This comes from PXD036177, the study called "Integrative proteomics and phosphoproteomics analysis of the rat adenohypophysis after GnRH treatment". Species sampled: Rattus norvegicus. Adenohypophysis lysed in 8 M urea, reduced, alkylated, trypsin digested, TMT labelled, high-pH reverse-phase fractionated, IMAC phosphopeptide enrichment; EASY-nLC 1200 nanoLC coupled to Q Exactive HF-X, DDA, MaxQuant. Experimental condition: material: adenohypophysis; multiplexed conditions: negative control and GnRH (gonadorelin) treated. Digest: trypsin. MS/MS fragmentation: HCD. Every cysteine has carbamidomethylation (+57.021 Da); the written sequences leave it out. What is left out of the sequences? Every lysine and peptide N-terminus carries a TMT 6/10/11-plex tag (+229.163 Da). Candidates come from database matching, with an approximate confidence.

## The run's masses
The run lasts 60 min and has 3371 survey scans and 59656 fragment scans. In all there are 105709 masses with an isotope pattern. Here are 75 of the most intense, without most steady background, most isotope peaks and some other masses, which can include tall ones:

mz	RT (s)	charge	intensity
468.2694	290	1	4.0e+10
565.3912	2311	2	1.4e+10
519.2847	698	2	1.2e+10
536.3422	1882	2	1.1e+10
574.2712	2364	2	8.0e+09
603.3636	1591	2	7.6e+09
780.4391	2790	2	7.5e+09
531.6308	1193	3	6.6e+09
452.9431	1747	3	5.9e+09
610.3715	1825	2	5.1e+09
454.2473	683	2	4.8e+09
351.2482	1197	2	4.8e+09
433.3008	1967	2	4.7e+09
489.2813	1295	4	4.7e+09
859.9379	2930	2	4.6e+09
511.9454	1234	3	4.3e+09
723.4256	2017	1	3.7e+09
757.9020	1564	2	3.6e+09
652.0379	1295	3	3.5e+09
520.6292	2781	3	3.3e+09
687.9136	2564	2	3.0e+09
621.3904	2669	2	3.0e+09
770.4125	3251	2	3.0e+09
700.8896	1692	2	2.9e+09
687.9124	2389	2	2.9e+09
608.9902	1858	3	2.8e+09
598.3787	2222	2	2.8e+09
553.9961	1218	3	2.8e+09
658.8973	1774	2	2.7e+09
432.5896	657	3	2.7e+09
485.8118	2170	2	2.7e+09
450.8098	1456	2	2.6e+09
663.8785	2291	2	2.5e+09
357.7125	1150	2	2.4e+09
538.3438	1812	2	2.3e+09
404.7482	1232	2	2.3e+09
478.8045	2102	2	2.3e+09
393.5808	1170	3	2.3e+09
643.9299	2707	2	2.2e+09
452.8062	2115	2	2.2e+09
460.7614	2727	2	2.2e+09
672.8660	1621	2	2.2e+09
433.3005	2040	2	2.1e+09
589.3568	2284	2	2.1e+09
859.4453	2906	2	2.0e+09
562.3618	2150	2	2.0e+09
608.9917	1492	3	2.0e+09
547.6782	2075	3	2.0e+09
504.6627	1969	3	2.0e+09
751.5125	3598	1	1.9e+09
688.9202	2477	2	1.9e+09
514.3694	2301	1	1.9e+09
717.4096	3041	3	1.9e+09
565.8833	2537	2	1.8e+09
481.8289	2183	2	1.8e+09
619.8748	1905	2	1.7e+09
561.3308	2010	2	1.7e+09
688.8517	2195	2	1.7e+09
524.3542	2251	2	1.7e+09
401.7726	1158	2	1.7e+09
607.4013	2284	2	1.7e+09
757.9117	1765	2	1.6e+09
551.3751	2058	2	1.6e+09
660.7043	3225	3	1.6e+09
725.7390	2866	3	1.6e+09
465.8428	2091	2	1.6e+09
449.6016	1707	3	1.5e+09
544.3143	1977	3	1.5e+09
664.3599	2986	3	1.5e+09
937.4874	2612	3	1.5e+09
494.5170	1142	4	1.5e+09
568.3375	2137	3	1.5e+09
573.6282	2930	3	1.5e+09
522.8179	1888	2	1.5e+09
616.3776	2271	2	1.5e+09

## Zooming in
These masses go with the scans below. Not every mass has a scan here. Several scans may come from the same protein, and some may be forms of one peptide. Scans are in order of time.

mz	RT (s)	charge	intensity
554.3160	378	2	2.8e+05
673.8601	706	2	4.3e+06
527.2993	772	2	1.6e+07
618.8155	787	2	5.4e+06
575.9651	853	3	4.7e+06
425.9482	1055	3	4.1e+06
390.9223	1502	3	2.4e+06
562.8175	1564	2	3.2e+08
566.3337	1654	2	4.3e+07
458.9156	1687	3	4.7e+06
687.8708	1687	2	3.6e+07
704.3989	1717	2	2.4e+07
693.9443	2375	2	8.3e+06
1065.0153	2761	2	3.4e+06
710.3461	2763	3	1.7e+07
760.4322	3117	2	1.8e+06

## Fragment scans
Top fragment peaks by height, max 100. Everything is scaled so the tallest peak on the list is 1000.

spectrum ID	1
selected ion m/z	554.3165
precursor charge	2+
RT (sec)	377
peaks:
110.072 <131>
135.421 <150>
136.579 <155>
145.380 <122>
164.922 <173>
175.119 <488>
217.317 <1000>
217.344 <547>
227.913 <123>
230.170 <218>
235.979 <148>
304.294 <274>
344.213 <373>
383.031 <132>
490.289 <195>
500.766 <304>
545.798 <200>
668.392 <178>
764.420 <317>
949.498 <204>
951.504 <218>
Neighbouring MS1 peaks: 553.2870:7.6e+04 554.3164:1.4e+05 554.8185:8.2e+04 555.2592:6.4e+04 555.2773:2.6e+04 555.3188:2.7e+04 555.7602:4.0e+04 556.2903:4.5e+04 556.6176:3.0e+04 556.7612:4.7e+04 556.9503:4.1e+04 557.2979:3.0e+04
Likeliest peptide: unidentified

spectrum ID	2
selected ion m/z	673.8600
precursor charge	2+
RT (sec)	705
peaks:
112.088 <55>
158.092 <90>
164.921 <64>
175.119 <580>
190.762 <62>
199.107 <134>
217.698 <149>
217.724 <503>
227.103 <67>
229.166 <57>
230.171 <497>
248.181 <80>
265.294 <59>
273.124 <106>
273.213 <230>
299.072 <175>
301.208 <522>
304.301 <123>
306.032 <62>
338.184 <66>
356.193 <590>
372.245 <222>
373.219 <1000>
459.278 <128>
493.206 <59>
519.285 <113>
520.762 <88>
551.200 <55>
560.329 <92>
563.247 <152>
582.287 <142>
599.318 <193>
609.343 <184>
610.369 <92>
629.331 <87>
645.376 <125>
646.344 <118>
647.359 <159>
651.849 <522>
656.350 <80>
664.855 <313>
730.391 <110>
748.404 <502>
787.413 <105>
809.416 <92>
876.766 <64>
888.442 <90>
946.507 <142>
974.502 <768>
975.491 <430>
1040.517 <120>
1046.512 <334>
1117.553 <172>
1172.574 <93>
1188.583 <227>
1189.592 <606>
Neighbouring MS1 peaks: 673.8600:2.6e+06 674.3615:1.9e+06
Likeliest peptide: AASTSTPEPTR
Confidence: 99%
From: ENAH, actin regulator (Enah, A0A8I6GMP8)
Ion assignments: 112.088 = imm. R-NH3, 158.092 = y1-NH3, 175.119 = y1, 199.107 = internal-TP, 227.103 = internal-PE, 230.171 = whole tag, 273.213 = a1, 301.208 = b1, 356.193 = y3-NH3, 372.245 = b2, 373.219 = y3, 459.278 = b3, 560.329 = b4, 582.287 = y5-NH3, 599.318 = y5, 647.359 = b5, 664.855 = p-H2O++, 730.391 = b6-H2O, 748.404 = b6, 888.442 = y8, 946.507 = a8, 974.502 = b8, 975.491 = y9, 1046.512 = y10

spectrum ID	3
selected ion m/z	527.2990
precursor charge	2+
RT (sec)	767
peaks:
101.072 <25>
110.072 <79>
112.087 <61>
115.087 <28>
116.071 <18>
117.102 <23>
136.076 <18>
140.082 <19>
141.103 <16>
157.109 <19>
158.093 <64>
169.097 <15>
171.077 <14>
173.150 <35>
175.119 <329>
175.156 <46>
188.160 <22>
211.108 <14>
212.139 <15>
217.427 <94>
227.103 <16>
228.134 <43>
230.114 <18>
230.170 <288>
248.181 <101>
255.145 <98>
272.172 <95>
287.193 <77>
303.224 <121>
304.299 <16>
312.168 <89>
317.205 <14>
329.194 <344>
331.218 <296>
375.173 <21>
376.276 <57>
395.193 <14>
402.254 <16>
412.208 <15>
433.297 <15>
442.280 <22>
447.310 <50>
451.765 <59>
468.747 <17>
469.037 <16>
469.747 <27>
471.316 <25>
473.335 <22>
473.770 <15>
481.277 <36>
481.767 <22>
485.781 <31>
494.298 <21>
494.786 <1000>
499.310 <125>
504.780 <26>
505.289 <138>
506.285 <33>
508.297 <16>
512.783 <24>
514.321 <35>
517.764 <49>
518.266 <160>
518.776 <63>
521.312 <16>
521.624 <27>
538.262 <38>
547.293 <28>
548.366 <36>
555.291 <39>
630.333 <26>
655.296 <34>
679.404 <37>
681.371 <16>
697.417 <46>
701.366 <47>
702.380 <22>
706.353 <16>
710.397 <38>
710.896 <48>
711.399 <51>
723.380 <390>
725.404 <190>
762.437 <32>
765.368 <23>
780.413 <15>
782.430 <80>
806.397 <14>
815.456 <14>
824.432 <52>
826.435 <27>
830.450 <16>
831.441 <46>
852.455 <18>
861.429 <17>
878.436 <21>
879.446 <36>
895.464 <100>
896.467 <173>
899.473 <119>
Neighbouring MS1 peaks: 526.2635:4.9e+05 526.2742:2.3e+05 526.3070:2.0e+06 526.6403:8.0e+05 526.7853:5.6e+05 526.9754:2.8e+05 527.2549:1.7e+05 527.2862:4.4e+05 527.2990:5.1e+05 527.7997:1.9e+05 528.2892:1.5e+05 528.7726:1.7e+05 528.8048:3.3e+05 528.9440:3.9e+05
Likeliest peptide: TPAPEGPR
Confidence: 95%
From: Patatin-like phospholipase domain containing 6 (Pnpla6, M0R715)
Ion assignments: 112.087 = imm. R-NH3, 157.109 = y1-H2O, 158.093 = y1-NH3, 175.119 = y1, 230.170 = whole tag, 255.145 = y2-NH3, 272.172 = y2, 303.224 = a1, 312.168 = y3-NH3, 329.194 = y3, 331.218 = b1, 395.193 = internal-PAPE, 471.316 = a3, 499.310 = b3, 538.262 = y5-NH3, 555.291 = y5, 706.353 = y7-NH3, 723.380 = y7, 725.404 = b5, 782.430 = b6

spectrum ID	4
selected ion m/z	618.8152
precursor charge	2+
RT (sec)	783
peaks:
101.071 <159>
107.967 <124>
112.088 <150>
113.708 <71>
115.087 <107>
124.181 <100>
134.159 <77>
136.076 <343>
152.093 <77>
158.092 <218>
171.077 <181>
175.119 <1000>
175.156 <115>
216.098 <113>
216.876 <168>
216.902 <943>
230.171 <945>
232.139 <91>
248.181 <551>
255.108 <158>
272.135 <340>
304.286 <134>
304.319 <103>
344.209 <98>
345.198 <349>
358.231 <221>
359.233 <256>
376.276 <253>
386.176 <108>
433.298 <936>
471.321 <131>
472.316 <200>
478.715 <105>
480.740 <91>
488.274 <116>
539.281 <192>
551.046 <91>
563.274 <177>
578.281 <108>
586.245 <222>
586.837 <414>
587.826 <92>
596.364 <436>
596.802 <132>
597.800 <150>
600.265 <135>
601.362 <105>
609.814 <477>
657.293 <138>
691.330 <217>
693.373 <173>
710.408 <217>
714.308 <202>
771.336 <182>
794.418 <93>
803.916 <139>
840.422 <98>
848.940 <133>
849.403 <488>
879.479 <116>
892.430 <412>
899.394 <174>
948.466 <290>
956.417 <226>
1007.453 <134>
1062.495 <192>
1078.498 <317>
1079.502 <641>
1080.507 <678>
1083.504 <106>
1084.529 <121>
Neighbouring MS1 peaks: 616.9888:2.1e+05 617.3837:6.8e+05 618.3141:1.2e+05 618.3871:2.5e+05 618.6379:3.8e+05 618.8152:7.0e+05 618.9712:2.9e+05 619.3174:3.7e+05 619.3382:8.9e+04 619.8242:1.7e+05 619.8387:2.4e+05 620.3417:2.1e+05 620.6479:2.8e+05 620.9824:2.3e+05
Likeliest peptide: DSMQTGVNR
Confidence: 95%
From: G-protein coupled receptor-associated sorting protein 1 (Gprasp1, Q920R4)
Ion assignments: 101.071 = imm. Q, 112.088 = imm. R-NH3, 158.092 = y1-NH3, 175.119 = y1, 230.171 = whole tag, 272.135 = y2-NH3, 345.198 = b1, 563.274 = b3, 609.814 = p-H2O++, 691.330 = b4, 849.403 = b6, 892.430 = y8, 948.466 = b7, 1062.495 = b8

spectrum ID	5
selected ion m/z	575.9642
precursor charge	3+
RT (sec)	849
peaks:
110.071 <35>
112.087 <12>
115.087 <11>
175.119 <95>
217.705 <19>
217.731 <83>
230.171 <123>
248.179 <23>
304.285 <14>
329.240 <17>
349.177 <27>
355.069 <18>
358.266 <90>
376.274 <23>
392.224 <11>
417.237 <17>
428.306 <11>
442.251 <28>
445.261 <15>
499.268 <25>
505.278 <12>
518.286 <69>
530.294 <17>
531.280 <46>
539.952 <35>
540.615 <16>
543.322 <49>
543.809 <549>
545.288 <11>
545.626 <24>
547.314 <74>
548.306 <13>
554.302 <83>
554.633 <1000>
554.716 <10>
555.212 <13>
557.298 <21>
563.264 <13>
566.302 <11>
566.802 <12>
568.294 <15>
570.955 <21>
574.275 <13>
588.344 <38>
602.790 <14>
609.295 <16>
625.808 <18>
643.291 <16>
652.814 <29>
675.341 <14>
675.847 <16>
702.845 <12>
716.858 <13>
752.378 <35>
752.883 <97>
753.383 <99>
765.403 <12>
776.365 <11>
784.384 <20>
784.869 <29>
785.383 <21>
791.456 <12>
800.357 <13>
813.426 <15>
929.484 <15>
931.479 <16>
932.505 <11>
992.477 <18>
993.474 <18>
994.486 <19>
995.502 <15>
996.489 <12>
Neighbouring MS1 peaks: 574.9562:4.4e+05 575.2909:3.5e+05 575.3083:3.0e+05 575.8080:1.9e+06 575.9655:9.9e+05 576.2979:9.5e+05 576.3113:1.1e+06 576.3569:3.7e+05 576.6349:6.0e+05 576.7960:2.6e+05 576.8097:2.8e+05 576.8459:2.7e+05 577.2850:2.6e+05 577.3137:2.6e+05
Likeliest peptide: unknown

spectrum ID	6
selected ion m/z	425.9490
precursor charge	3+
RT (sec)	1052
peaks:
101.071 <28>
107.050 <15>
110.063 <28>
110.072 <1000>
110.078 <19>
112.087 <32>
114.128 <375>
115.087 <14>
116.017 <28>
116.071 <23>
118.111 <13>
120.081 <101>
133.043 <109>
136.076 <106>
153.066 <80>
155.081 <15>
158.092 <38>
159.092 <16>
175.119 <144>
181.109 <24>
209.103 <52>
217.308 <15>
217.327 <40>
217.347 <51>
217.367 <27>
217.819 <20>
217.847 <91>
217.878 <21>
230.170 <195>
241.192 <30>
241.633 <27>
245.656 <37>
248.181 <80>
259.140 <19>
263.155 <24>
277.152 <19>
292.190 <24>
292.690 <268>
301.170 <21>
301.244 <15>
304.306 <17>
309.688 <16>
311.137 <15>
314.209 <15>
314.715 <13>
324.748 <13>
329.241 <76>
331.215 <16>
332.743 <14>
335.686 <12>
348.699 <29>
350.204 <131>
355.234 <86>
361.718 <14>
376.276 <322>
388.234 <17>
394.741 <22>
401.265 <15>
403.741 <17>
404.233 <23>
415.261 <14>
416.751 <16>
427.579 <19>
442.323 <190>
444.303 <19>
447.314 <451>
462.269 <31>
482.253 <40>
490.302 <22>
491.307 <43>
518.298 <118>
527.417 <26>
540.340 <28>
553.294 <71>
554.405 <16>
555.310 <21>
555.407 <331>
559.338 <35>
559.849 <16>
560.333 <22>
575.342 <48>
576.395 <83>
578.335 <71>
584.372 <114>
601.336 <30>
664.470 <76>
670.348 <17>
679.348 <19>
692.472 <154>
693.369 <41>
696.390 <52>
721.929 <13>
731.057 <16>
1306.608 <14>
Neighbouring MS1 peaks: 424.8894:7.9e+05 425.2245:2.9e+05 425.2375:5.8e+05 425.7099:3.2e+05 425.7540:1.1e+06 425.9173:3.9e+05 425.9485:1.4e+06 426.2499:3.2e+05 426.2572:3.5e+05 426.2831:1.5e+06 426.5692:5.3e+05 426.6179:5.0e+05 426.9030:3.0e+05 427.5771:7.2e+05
Likeliest peptide: VLLHHAK
Confidence: 98%
From: Patatin-like phospholipase domain containing 6 (Pnpla6, M0R715)
Ion assignments: 110.072 = imm. H, 181.109 = internal-HA-CO, 209.103 = internal-HA, 230.170 = whole tag, 292.690 = y3++, 301.244 = a1, 329.241 = b1, 376.276 = y1, 415.261 = b5++, 442.323 = b2, 447.314 = y2, 527.417 = a3, 555.407 = b3, 584.372 = y3, 664.470 = a4, 692.472 = b4

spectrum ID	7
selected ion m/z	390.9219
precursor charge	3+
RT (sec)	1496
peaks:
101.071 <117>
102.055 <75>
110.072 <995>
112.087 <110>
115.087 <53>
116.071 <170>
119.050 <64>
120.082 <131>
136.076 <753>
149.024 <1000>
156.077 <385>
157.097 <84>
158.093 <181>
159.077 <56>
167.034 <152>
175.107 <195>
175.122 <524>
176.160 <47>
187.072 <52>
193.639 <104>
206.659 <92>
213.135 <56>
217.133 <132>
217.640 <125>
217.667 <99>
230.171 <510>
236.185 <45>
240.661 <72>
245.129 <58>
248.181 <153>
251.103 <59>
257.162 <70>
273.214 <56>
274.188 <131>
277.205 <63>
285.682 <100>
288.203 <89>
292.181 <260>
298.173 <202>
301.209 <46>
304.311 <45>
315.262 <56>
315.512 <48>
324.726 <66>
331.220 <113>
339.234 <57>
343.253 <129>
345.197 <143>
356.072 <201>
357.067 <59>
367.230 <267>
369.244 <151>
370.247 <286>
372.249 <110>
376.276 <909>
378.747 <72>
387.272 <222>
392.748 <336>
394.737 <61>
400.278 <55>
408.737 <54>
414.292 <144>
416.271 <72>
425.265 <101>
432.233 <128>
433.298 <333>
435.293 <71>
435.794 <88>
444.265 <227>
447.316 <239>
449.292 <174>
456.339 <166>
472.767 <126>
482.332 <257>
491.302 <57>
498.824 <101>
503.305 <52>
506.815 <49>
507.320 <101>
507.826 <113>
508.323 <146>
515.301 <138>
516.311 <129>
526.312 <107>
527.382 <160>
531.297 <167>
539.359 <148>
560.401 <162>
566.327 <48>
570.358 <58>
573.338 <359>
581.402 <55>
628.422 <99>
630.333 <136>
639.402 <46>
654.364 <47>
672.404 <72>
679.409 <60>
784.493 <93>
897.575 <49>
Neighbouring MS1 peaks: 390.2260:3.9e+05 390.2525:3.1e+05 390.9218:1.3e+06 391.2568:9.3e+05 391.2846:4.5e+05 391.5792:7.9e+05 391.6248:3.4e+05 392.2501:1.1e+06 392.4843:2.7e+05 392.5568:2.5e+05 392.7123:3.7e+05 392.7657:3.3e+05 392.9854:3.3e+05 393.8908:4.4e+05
Likeliest peptide: RLVGEIVR
Confidence: 99%
From: Nucleoside diphosphate kinase (Nme3, A6HCY6)
Ion assignments: 102.055 = imm. E, 112.087 = imm. R-NH3, 158.093 = y1-NH3, 175.122 = y1, 193.639 = b1++, 230.171 = whole tag, 257.162 = y2-NH3, 274.188 = y2, 370.247 = y3-NH3, 387.272 = y3, 392.748 = b5++, 449.292 = b6++, 482.332 = b2-NH3, 498.824 = b7++, 516.311 = y4, 573.338 = y5, 581.402 = b3-NH3, 672.404 = y6, 784.493 = b5, 897.575 = b6

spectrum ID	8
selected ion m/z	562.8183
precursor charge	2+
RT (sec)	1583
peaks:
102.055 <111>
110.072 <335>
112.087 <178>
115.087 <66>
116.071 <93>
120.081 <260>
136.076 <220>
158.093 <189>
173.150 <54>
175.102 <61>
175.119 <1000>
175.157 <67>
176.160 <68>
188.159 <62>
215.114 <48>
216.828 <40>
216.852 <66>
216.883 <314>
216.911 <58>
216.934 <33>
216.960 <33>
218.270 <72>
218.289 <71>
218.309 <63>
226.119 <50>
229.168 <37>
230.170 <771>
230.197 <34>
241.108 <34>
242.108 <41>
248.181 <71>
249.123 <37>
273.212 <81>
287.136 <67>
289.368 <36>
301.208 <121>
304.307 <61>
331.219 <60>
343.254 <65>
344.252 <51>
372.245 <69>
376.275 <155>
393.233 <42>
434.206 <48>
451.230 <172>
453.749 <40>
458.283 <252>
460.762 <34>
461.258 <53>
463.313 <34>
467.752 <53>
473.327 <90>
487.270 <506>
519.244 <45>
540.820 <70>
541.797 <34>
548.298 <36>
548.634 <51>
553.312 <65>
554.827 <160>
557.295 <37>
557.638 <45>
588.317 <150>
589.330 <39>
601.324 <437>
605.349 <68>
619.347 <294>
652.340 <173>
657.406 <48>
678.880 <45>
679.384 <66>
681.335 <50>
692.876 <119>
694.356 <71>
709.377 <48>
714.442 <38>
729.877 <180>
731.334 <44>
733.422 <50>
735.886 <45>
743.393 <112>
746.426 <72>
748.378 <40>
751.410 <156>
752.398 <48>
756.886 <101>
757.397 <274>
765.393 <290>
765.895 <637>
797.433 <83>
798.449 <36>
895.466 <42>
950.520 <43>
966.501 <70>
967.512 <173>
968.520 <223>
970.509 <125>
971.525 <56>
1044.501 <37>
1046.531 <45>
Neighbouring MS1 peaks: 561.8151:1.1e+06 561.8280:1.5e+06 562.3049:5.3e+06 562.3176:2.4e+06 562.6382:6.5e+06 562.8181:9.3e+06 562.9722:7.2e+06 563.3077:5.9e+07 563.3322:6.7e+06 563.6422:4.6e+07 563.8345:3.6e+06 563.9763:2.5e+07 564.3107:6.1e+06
Likeliest peptide: no confident match

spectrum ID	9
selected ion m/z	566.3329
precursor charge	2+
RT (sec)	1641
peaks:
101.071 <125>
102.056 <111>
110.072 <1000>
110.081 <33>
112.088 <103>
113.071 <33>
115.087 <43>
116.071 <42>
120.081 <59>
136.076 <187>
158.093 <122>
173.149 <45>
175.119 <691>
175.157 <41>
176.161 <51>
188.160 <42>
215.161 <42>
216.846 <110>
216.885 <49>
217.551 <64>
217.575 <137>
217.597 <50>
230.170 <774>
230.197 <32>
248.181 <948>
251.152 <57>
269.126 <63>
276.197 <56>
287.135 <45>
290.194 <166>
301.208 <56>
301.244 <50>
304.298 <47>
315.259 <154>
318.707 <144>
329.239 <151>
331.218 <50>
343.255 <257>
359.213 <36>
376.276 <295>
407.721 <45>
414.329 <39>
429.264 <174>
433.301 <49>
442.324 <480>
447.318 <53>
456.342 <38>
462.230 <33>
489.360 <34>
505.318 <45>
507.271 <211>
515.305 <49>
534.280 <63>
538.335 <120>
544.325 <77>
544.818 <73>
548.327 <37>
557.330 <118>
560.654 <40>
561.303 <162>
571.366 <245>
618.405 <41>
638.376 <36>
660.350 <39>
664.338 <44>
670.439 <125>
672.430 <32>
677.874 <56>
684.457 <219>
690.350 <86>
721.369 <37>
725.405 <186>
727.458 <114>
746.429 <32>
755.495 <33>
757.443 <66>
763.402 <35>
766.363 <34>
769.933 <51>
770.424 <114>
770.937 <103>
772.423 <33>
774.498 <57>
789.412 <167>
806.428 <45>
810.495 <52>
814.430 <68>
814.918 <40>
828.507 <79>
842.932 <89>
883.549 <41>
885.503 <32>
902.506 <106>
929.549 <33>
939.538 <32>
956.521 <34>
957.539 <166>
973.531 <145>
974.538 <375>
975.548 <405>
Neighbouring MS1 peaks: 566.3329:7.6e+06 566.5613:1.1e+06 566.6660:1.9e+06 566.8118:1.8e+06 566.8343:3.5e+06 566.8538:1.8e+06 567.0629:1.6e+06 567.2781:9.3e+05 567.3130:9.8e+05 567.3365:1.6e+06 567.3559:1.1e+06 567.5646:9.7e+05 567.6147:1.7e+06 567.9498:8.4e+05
Likeliest peptide: LVEVGTER
Confidence: 99%
From: G-protein coupled receptor-associated sorting protein 1 (Gprasp1, Q920R4)
Ion assignments: 102.056 = imm. E, 112.088 = imm. R-NH3, 158.093 = y1-NH3, 175.119 = y1, 230.170 = whole tag, 287.135 = y2-NH3, 315.259 = a1, 343.255 = b1, 414.329 = a2, 442.324 = b2, 462.230 = y4, 557.330 = p-H2O++, 561.303 = y5, 571.366 = b3, 670.439 = b4, 690.350 = y6, 727.458 = b5, 789.412 = y7, 810.495 = b6-H2O, 828.507 = b6, 929.549 = a7, 939.538 = b7-H2O, 957.539 = b7

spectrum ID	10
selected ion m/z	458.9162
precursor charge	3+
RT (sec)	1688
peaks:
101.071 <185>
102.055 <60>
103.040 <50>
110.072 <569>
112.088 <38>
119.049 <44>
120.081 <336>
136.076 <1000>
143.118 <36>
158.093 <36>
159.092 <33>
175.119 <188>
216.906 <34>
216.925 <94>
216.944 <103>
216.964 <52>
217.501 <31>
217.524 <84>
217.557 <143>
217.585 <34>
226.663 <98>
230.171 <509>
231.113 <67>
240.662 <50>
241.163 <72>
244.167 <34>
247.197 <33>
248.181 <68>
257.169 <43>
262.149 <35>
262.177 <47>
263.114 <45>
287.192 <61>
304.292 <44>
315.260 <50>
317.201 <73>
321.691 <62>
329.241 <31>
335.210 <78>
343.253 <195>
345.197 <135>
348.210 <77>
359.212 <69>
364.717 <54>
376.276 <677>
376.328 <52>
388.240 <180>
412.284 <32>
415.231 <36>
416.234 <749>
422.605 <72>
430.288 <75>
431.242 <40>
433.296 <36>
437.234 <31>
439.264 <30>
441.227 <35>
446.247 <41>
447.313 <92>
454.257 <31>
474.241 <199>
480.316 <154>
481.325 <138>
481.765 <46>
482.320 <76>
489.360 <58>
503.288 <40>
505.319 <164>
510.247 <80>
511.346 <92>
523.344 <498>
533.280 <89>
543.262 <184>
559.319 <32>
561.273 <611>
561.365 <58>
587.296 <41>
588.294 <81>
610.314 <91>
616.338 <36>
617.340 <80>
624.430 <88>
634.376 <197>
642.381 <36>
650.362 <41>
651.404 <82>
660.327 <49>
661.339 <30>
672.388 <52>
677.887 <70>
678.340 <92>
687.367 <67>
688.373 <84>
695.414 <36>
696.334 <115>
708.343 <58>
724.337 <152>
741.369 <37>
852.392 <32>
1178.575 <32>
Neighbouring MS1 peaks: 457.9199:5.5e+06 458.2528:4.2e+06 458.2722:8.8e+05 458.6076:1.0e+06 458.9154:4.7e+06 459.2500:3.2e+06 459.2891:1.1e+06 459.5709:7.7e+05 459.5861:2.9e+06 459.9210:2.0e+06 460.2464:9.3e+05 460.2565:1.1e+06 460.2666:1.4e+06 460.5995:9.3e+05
Likeliest peptide: DESYQFK
Confidence: 99%
From: Protein rogdi homolog (Rogdi, Q4V7D2)
Ion assignments: 101.071 = imm. Q, 102.055 = imm. E, 120.081 = imm. F, 136.076 = imm. Y, 230.171 = whole tag, 262.177 = y2++, 317.201 = a1, 345.197 = b1, 376.276 = y1, 446.247 = a2, 474.241 = b2, 523.344 = y2, 533.280 = a3, 543.262 = b3-H2O, 561.273 = b3, 634.376 = y3-NH3, 651.404 = y3, 724.337 = b4, 852.392 = b5

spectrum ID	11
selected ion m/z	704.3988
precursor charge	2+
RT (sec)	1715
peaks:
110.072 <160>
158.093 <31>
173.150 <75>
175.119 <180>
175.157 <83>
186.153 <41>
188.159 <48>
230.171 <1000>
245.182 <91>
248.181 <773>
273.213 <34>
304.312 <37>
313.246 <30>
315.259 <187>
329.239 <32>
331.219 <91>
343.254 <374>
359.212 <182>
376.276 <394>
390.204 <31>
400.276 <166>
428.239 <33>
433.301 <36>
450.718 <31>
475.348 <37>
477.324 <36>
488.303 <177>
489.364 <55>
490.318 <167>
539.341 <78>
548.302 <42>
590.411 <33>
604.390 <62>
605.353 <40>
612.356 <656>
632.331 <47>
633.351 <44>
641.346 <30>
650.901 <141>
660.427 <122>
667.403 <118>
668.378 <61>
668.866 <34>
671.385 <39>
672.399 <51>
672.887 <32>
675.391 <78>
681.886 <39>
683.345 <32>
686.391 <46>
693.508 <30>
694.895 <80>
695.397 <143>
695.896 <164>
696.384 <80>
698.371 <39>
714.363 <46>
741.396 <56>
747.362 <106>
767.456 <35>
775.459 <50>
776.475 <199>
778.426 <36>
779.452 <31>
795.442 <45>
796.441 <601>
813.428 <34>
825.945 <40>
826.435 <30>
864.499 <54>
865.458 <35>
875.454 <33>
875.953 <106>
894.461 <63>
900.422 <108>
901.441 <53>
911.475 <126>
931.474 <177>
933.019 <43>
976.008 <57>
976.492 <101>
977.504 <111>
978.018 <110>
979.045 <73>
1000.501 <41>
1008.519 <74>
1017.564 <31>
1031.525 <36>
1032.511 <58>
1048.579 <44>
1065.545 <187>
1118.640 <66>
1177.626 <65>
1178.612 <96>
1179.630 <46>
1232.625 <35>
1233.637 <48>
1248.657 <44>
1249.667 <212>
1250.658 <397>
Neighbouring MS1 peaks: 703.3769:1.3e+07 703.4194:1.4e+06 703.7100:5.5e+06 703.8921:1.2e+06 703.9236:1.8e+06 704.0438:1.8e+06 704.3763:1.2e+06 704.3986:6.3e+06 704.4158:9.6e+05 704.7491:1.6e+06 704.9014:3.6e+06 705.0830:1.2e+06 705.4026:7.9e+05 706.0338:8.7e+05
Likeliest peptide: LGPN[+0.9840]EQYK
Confidence: 99%
From: Cytochrome c oxidase subunit NDUFA4 (Ndufa4, A6IDY9)
Ion assignments: 230.171 = whole tag, 315.259 = a1, 343.254 = b1, 376.276 = y1, 400.276 = b2, 539.341 = y2, 612.356 = b4, 667.403 = y3, 695.397 = p-H2O++, 695.896 = p-H2O++ iso1, 741.396 = b5, 778.426 = y4-H2O, 796.441 = y4, 911.475 = y5, 1008.519 = y6, 1032.511 = b7, 1065.545 = y7

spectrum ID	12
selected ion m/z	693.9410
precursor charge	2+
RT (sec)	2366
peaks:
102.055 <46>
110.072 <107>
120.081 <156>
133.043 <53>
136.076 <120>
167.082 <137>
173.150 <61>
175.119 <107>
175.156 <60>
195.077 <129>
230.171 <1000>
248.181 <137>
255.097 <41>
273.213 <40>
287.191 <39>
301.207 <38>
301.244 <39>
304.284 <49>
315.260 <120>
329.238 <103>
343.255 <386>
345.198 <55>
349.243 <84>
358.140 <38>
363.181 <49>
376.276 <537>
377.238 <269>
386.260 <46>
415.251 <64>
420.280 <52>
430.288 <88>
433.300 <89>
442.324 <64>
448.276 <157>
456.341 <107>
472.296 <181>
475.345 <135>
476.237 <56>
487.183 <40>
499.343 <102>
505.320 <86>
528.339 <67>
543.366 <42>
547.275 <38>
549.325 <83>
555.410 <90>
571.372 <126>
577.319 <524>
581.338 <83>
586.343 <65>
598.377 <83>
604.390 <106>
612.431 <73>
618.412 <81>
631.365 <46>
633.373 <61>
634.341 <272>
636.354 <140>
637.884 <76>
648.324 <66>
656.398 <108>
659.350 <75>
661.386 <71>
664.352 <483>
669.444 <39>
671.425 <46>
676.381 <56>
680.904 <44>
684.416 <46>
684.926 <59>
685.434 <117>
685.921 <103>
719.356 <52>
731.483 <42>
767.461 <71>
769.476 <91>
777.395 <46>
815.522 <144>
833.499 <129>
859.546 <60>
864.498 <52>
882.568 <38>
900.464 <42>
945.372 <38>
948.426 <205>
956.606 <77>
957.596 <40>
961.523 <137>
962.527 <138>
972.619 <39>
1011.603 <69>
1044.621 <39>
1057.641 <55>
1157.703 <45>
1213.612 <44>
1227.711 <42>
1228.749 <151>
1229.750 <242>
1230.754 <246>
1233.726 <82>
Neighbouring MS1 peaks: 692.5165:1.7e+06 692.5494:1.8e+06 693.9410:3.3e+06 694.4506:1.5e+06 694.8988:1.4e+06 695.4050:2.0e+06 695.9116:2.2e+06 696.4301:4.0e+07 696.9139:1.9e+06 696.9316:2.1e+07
Likeliest peptide: GQLQILEK
Confidence: 90%
From: Regulator of microtubule dynamics protein 2 (Rmdn2, Q498D5)
Ion assignments: 102.055 = imm. E, 230.171 = whole tag, 287.191 = b1, 376.276 = y1, 415.251 = b2, 505.320 = y2, 528.339 = b3, 618.412 = y3, 656.398 = b4, 684.926 = p-H2O++, 685.434 = p-NH3++, 731.483 = y4, 769.476 = b5, 859.546 = y5, 882.568 = b6, 972.619 = y6, 1011.603 = b7

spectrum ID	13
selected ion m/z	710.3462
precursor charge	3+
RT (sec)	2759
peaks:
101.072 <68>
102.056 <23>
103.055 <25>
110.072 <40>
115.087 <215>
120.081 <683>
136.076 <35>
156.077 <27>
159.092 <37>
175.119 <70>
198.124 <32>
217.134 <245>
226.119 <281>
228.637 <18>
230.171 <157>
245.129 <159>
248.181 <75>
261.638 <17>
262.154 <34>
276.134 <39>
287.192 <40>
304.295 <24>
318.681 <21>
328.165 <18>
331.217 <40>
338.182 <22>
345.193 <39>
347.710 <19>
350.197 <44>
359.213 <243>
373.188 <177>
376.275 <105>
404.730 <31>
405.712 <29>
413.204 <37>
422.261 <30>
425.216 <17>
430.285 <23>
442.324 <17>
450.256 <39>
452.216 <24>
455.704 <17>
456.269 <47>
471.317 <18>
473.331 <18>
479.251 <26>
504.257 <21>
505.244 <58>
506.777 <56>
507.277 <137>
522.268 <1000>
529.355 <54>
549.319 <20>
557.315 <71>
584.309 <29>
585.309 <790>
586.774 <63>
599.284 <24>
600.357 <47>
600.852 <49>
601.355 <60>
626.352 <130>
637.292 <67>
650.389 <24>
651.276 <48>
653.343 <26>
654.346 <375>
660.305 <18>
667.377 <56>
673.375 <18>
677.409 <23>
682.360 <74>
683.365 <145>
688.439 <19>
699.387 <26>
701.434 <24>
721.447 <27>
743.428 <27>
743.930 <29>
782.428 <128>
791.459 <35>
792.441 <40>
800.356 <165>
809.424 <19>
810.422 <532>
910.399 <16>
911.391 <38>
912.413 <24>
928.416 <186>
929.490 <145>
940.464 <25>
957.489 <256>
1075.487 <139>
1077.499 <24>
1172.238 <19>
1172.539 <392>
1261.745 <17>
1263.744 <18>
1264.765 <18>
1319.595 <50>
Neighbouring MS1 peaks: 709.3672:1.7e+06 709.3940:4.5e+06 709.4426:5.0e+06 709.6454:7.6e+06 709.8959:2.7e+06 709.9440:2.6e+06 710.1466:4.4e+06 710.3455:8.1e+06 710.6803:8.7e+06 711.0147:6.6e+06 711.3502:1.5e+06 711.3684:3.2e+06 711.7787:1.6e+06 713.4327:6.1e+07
Likeliest peptide: EPEPQFPFQYDPSYR
Confidence: 99%
From: G-protein coupled receptor-associated sorting protein 1 (Gprasp1, Q920R4)
Ion assignments: 101.072 = imm. Q, 102.056 = imm. E, 120.081 = imm. F, 136.076 = imm. Y, 175.119 = y1, 198.124 = internal-PQ-CO, 217.134 = internal-FP-CO, 226.119 = internal-PQ, 230.171 = whole tag, 245.129 = internal-FP, 261.638 = y4++, 276.134 = internal-QF, 331.217 = a1, 338.182 = y2, 359.213 = b1, 373.188 = internal-PQF, 425.216 = y3, 452.216 = internal-PEPQ, 455.704 = y7-H2O++, 456.269 = b2, 504.257 = y4-H2O, 505.244 = y4-NH3, 522.268 = y4, 557.315 = a3, 585.309 = b3, 586.774 = y9++, 599.284 = internal-PEPQF, 637.292 = y5, 651.276 = internal-PFQYD, 660.305 = y10++, 682.360 = b4, 782.428 = a5, 800.356 = y6, 810.422 = b5, 910.399 = y7-H2O, 911.391 = y7-NH3, 928.416 = y7, 929.490 = a6, 940.464 = b6-NH3, 957.489 = b6, 1075.487 = y8, 1172.539 = y9, 1319.595 = y10

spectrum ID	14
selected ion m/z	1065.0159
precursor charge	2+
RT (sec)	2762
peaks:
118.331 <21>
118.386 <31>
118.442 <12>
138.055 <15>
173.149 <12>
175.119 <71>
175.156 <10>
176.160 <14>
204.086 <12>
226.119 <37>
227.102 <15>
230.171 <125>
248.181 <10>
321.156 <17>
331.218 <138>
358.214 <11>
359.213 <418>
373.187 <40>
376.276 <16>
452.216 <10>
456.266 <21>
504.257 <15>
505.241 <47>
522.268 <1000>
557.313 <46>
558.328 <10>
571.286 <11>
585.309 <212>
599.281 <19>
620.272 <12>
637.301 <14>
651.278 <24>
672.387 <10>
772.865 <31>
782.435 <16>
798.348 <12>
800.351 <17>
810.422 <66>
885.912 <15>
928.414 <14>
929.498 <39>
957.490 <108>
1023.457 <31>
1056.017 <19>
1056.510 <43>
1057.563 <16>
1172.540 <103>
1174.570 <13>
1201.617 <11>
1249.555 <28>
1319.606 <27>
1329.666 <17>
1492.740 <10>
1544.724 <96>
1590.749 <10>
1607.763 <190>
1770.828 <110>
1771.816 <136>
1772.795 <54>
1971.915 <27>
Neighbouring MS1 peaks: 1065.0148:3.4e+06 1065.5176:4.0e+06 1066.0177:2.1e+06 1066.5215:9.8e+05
Same neutral mass as scan 13, in a different charge state and at about the same time. Shared peaks include scan 13's b6, y1, y4, y5, y6, y7, y9 and y10.
Likeliest peptide: EPEPQFPFQYDPSYR
Confidence: 99%
From: G-protein coupled receptor-associated sorting protein 1 (Gprasp1, Q920R4)
Ion assignments: 175.119 = y1, 226.119 = internal-PQ, 227.102 = internal-PE, 230.171 = whole tag, 321.156 = y2-NH3, 331.218 = a1, 359.213 = b1, 373.187 = internal-PQF, 452.216 = internal-PEPQ, 456.266 = b2, 504.257 = y4-H2O, 505.241 = y4-NH3, 522.268 = y4, 557.313 = a3, 585.309 = b3, 599.281 = internal-PEPQF, 620.272 = y5-NH3, 637.301 = y5, 651.278 = internal-PFQYD, 772.865 = y12++, 800.351 = y6, 810.422 = b5, 885.912 = y14++, 928.414 = y7, 929.498 = a6, 957.490 = b6, 1056.017 = p-H2O++, 1056.510 = p-NH3++, 1172.540 = y9, 1201.617 = b8, 1319.606 = y10, 1329.666 = b9, 1492.740 = b10, 1544.724 = y12, 1590.749 = b11-NH3, 1607.763 = b11, 1770.828 = y14

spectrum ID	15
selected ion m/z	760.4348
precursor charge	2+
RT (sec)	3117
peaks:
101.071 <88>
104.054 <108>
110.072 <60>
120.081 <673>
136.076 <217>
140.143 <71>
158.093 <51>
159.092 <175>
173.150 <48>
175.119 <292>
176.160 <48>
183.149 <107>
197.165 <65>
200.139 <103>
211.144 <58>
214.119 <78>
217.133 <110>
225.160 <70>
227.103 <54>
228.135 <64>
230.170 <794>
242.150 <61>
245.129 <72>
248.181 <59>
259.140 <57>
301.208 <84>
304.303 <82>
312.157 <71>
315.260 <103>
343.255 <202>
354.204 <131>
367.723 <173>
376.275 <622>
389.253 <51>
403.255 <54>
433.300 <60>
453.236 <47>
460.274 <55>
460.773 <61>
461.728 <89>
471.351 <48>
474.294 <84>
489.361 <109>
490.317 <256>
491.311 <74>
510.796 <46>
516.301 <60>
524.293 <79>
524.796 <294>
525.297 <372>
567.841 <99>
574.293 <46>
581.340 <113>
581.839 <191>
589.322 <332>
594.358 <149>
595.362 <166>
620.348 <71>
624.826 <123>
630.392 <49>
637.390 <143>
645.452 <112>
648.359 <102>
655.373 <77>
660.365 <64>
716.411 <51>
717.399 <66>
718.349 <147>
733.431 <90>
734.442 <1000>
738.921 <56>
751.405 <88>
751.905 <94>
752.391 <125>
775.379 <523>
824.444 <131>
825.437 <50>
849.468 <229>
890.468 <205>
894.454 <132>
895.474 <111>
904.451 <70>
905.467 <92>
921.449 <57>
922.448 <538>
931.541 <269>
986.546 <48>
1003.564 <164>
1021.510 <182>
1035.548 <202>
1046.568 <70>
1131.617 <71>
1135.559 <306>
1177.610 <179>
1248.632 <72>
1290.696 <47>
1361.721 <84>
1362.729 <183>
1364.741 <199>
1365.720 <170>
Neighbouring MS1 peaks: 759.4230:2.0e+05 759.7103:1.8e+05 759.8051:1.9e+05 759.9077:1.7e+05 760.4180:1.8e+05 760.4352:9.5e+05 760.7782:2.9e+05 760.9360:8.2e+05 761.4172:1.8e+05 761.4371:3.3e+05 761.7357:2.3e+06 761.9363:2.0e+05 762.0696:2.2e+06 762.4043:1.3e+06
Likeliest peptide: LMDAVMLQLTR
Confidence: 99%
From: Protein rogdi homolog (Rogdi, Q4V7D2)
Ion assignments: 101.071 = imm. Q, 104.054 = imm. M, 158.093 = y1-NH3, 175.119 = y1, 230.170 = whole tag, 259.140 = y2-NH3, 315.260 = a1, 343.255 = b1, 389.253 = y3, 474.294 = b2, 589.322 = b3, 630.392 = y5, 660.365 = b4, 890.468 = b6, 931.541 = y8, 1003.564 = b7, 1046.568 = y9, 1131.617 = b8, 1177.610 = y10

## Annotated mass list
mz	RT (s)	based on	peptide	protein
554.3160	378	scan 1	unassigned	-
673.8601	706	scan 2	AASTSTPEPTR	Enah
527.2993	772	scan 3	TPAPEGPR	Pnpla6
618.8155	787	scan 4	DSMQTGVNR	Gprasp1
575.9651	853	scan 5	unassigned	-
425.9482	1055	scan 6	VLLHHAK	Pnpla6
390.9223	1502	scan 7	RLVGEIVR	Nme3
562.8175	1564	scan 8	unassigned	-
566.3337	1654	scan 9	LVEVGTER	Gprasp1
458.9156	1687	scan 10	DESYQFK	Rogdi
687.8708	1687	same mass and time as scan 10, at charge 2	DESYQFK	Rogdi
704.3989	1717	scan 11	LGPN[+0.9840]EQYK	Ndufa4
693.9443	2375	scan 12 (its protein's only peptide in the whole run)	GQLQILEK	Rmdn2 (rests on one peptide)
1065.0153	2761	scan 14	EPEPQFPFQYDPSYR	Gprasp1
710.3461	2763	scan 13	EPEPQFPFQYDPSYR	Gprasp1
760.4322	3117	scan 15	LMDAVMLQLTR	Rogdi

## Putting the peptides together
- Scans 3 and 6: 2 peptides of Patatin-like phospholipase domain containing 6 (Pnpla6, M0R715). These scans cover residues 72-79 and 513-519 of its 1356 residues.
- Scans 4, 9, 13 and 14: 3 peptides of G-protein coupled receptor-associated sorting protein 1 (Gprasp1, Q920R4). These scans cover residues 880-888 and 1047-1069 of its 1346 residues.
- Scans 10 and 15: 2 peptides of Protein rogdi homolog (Rogdi, Q4V7D2). These scans cover residues 131-137 and 145-155 of its 287 residues.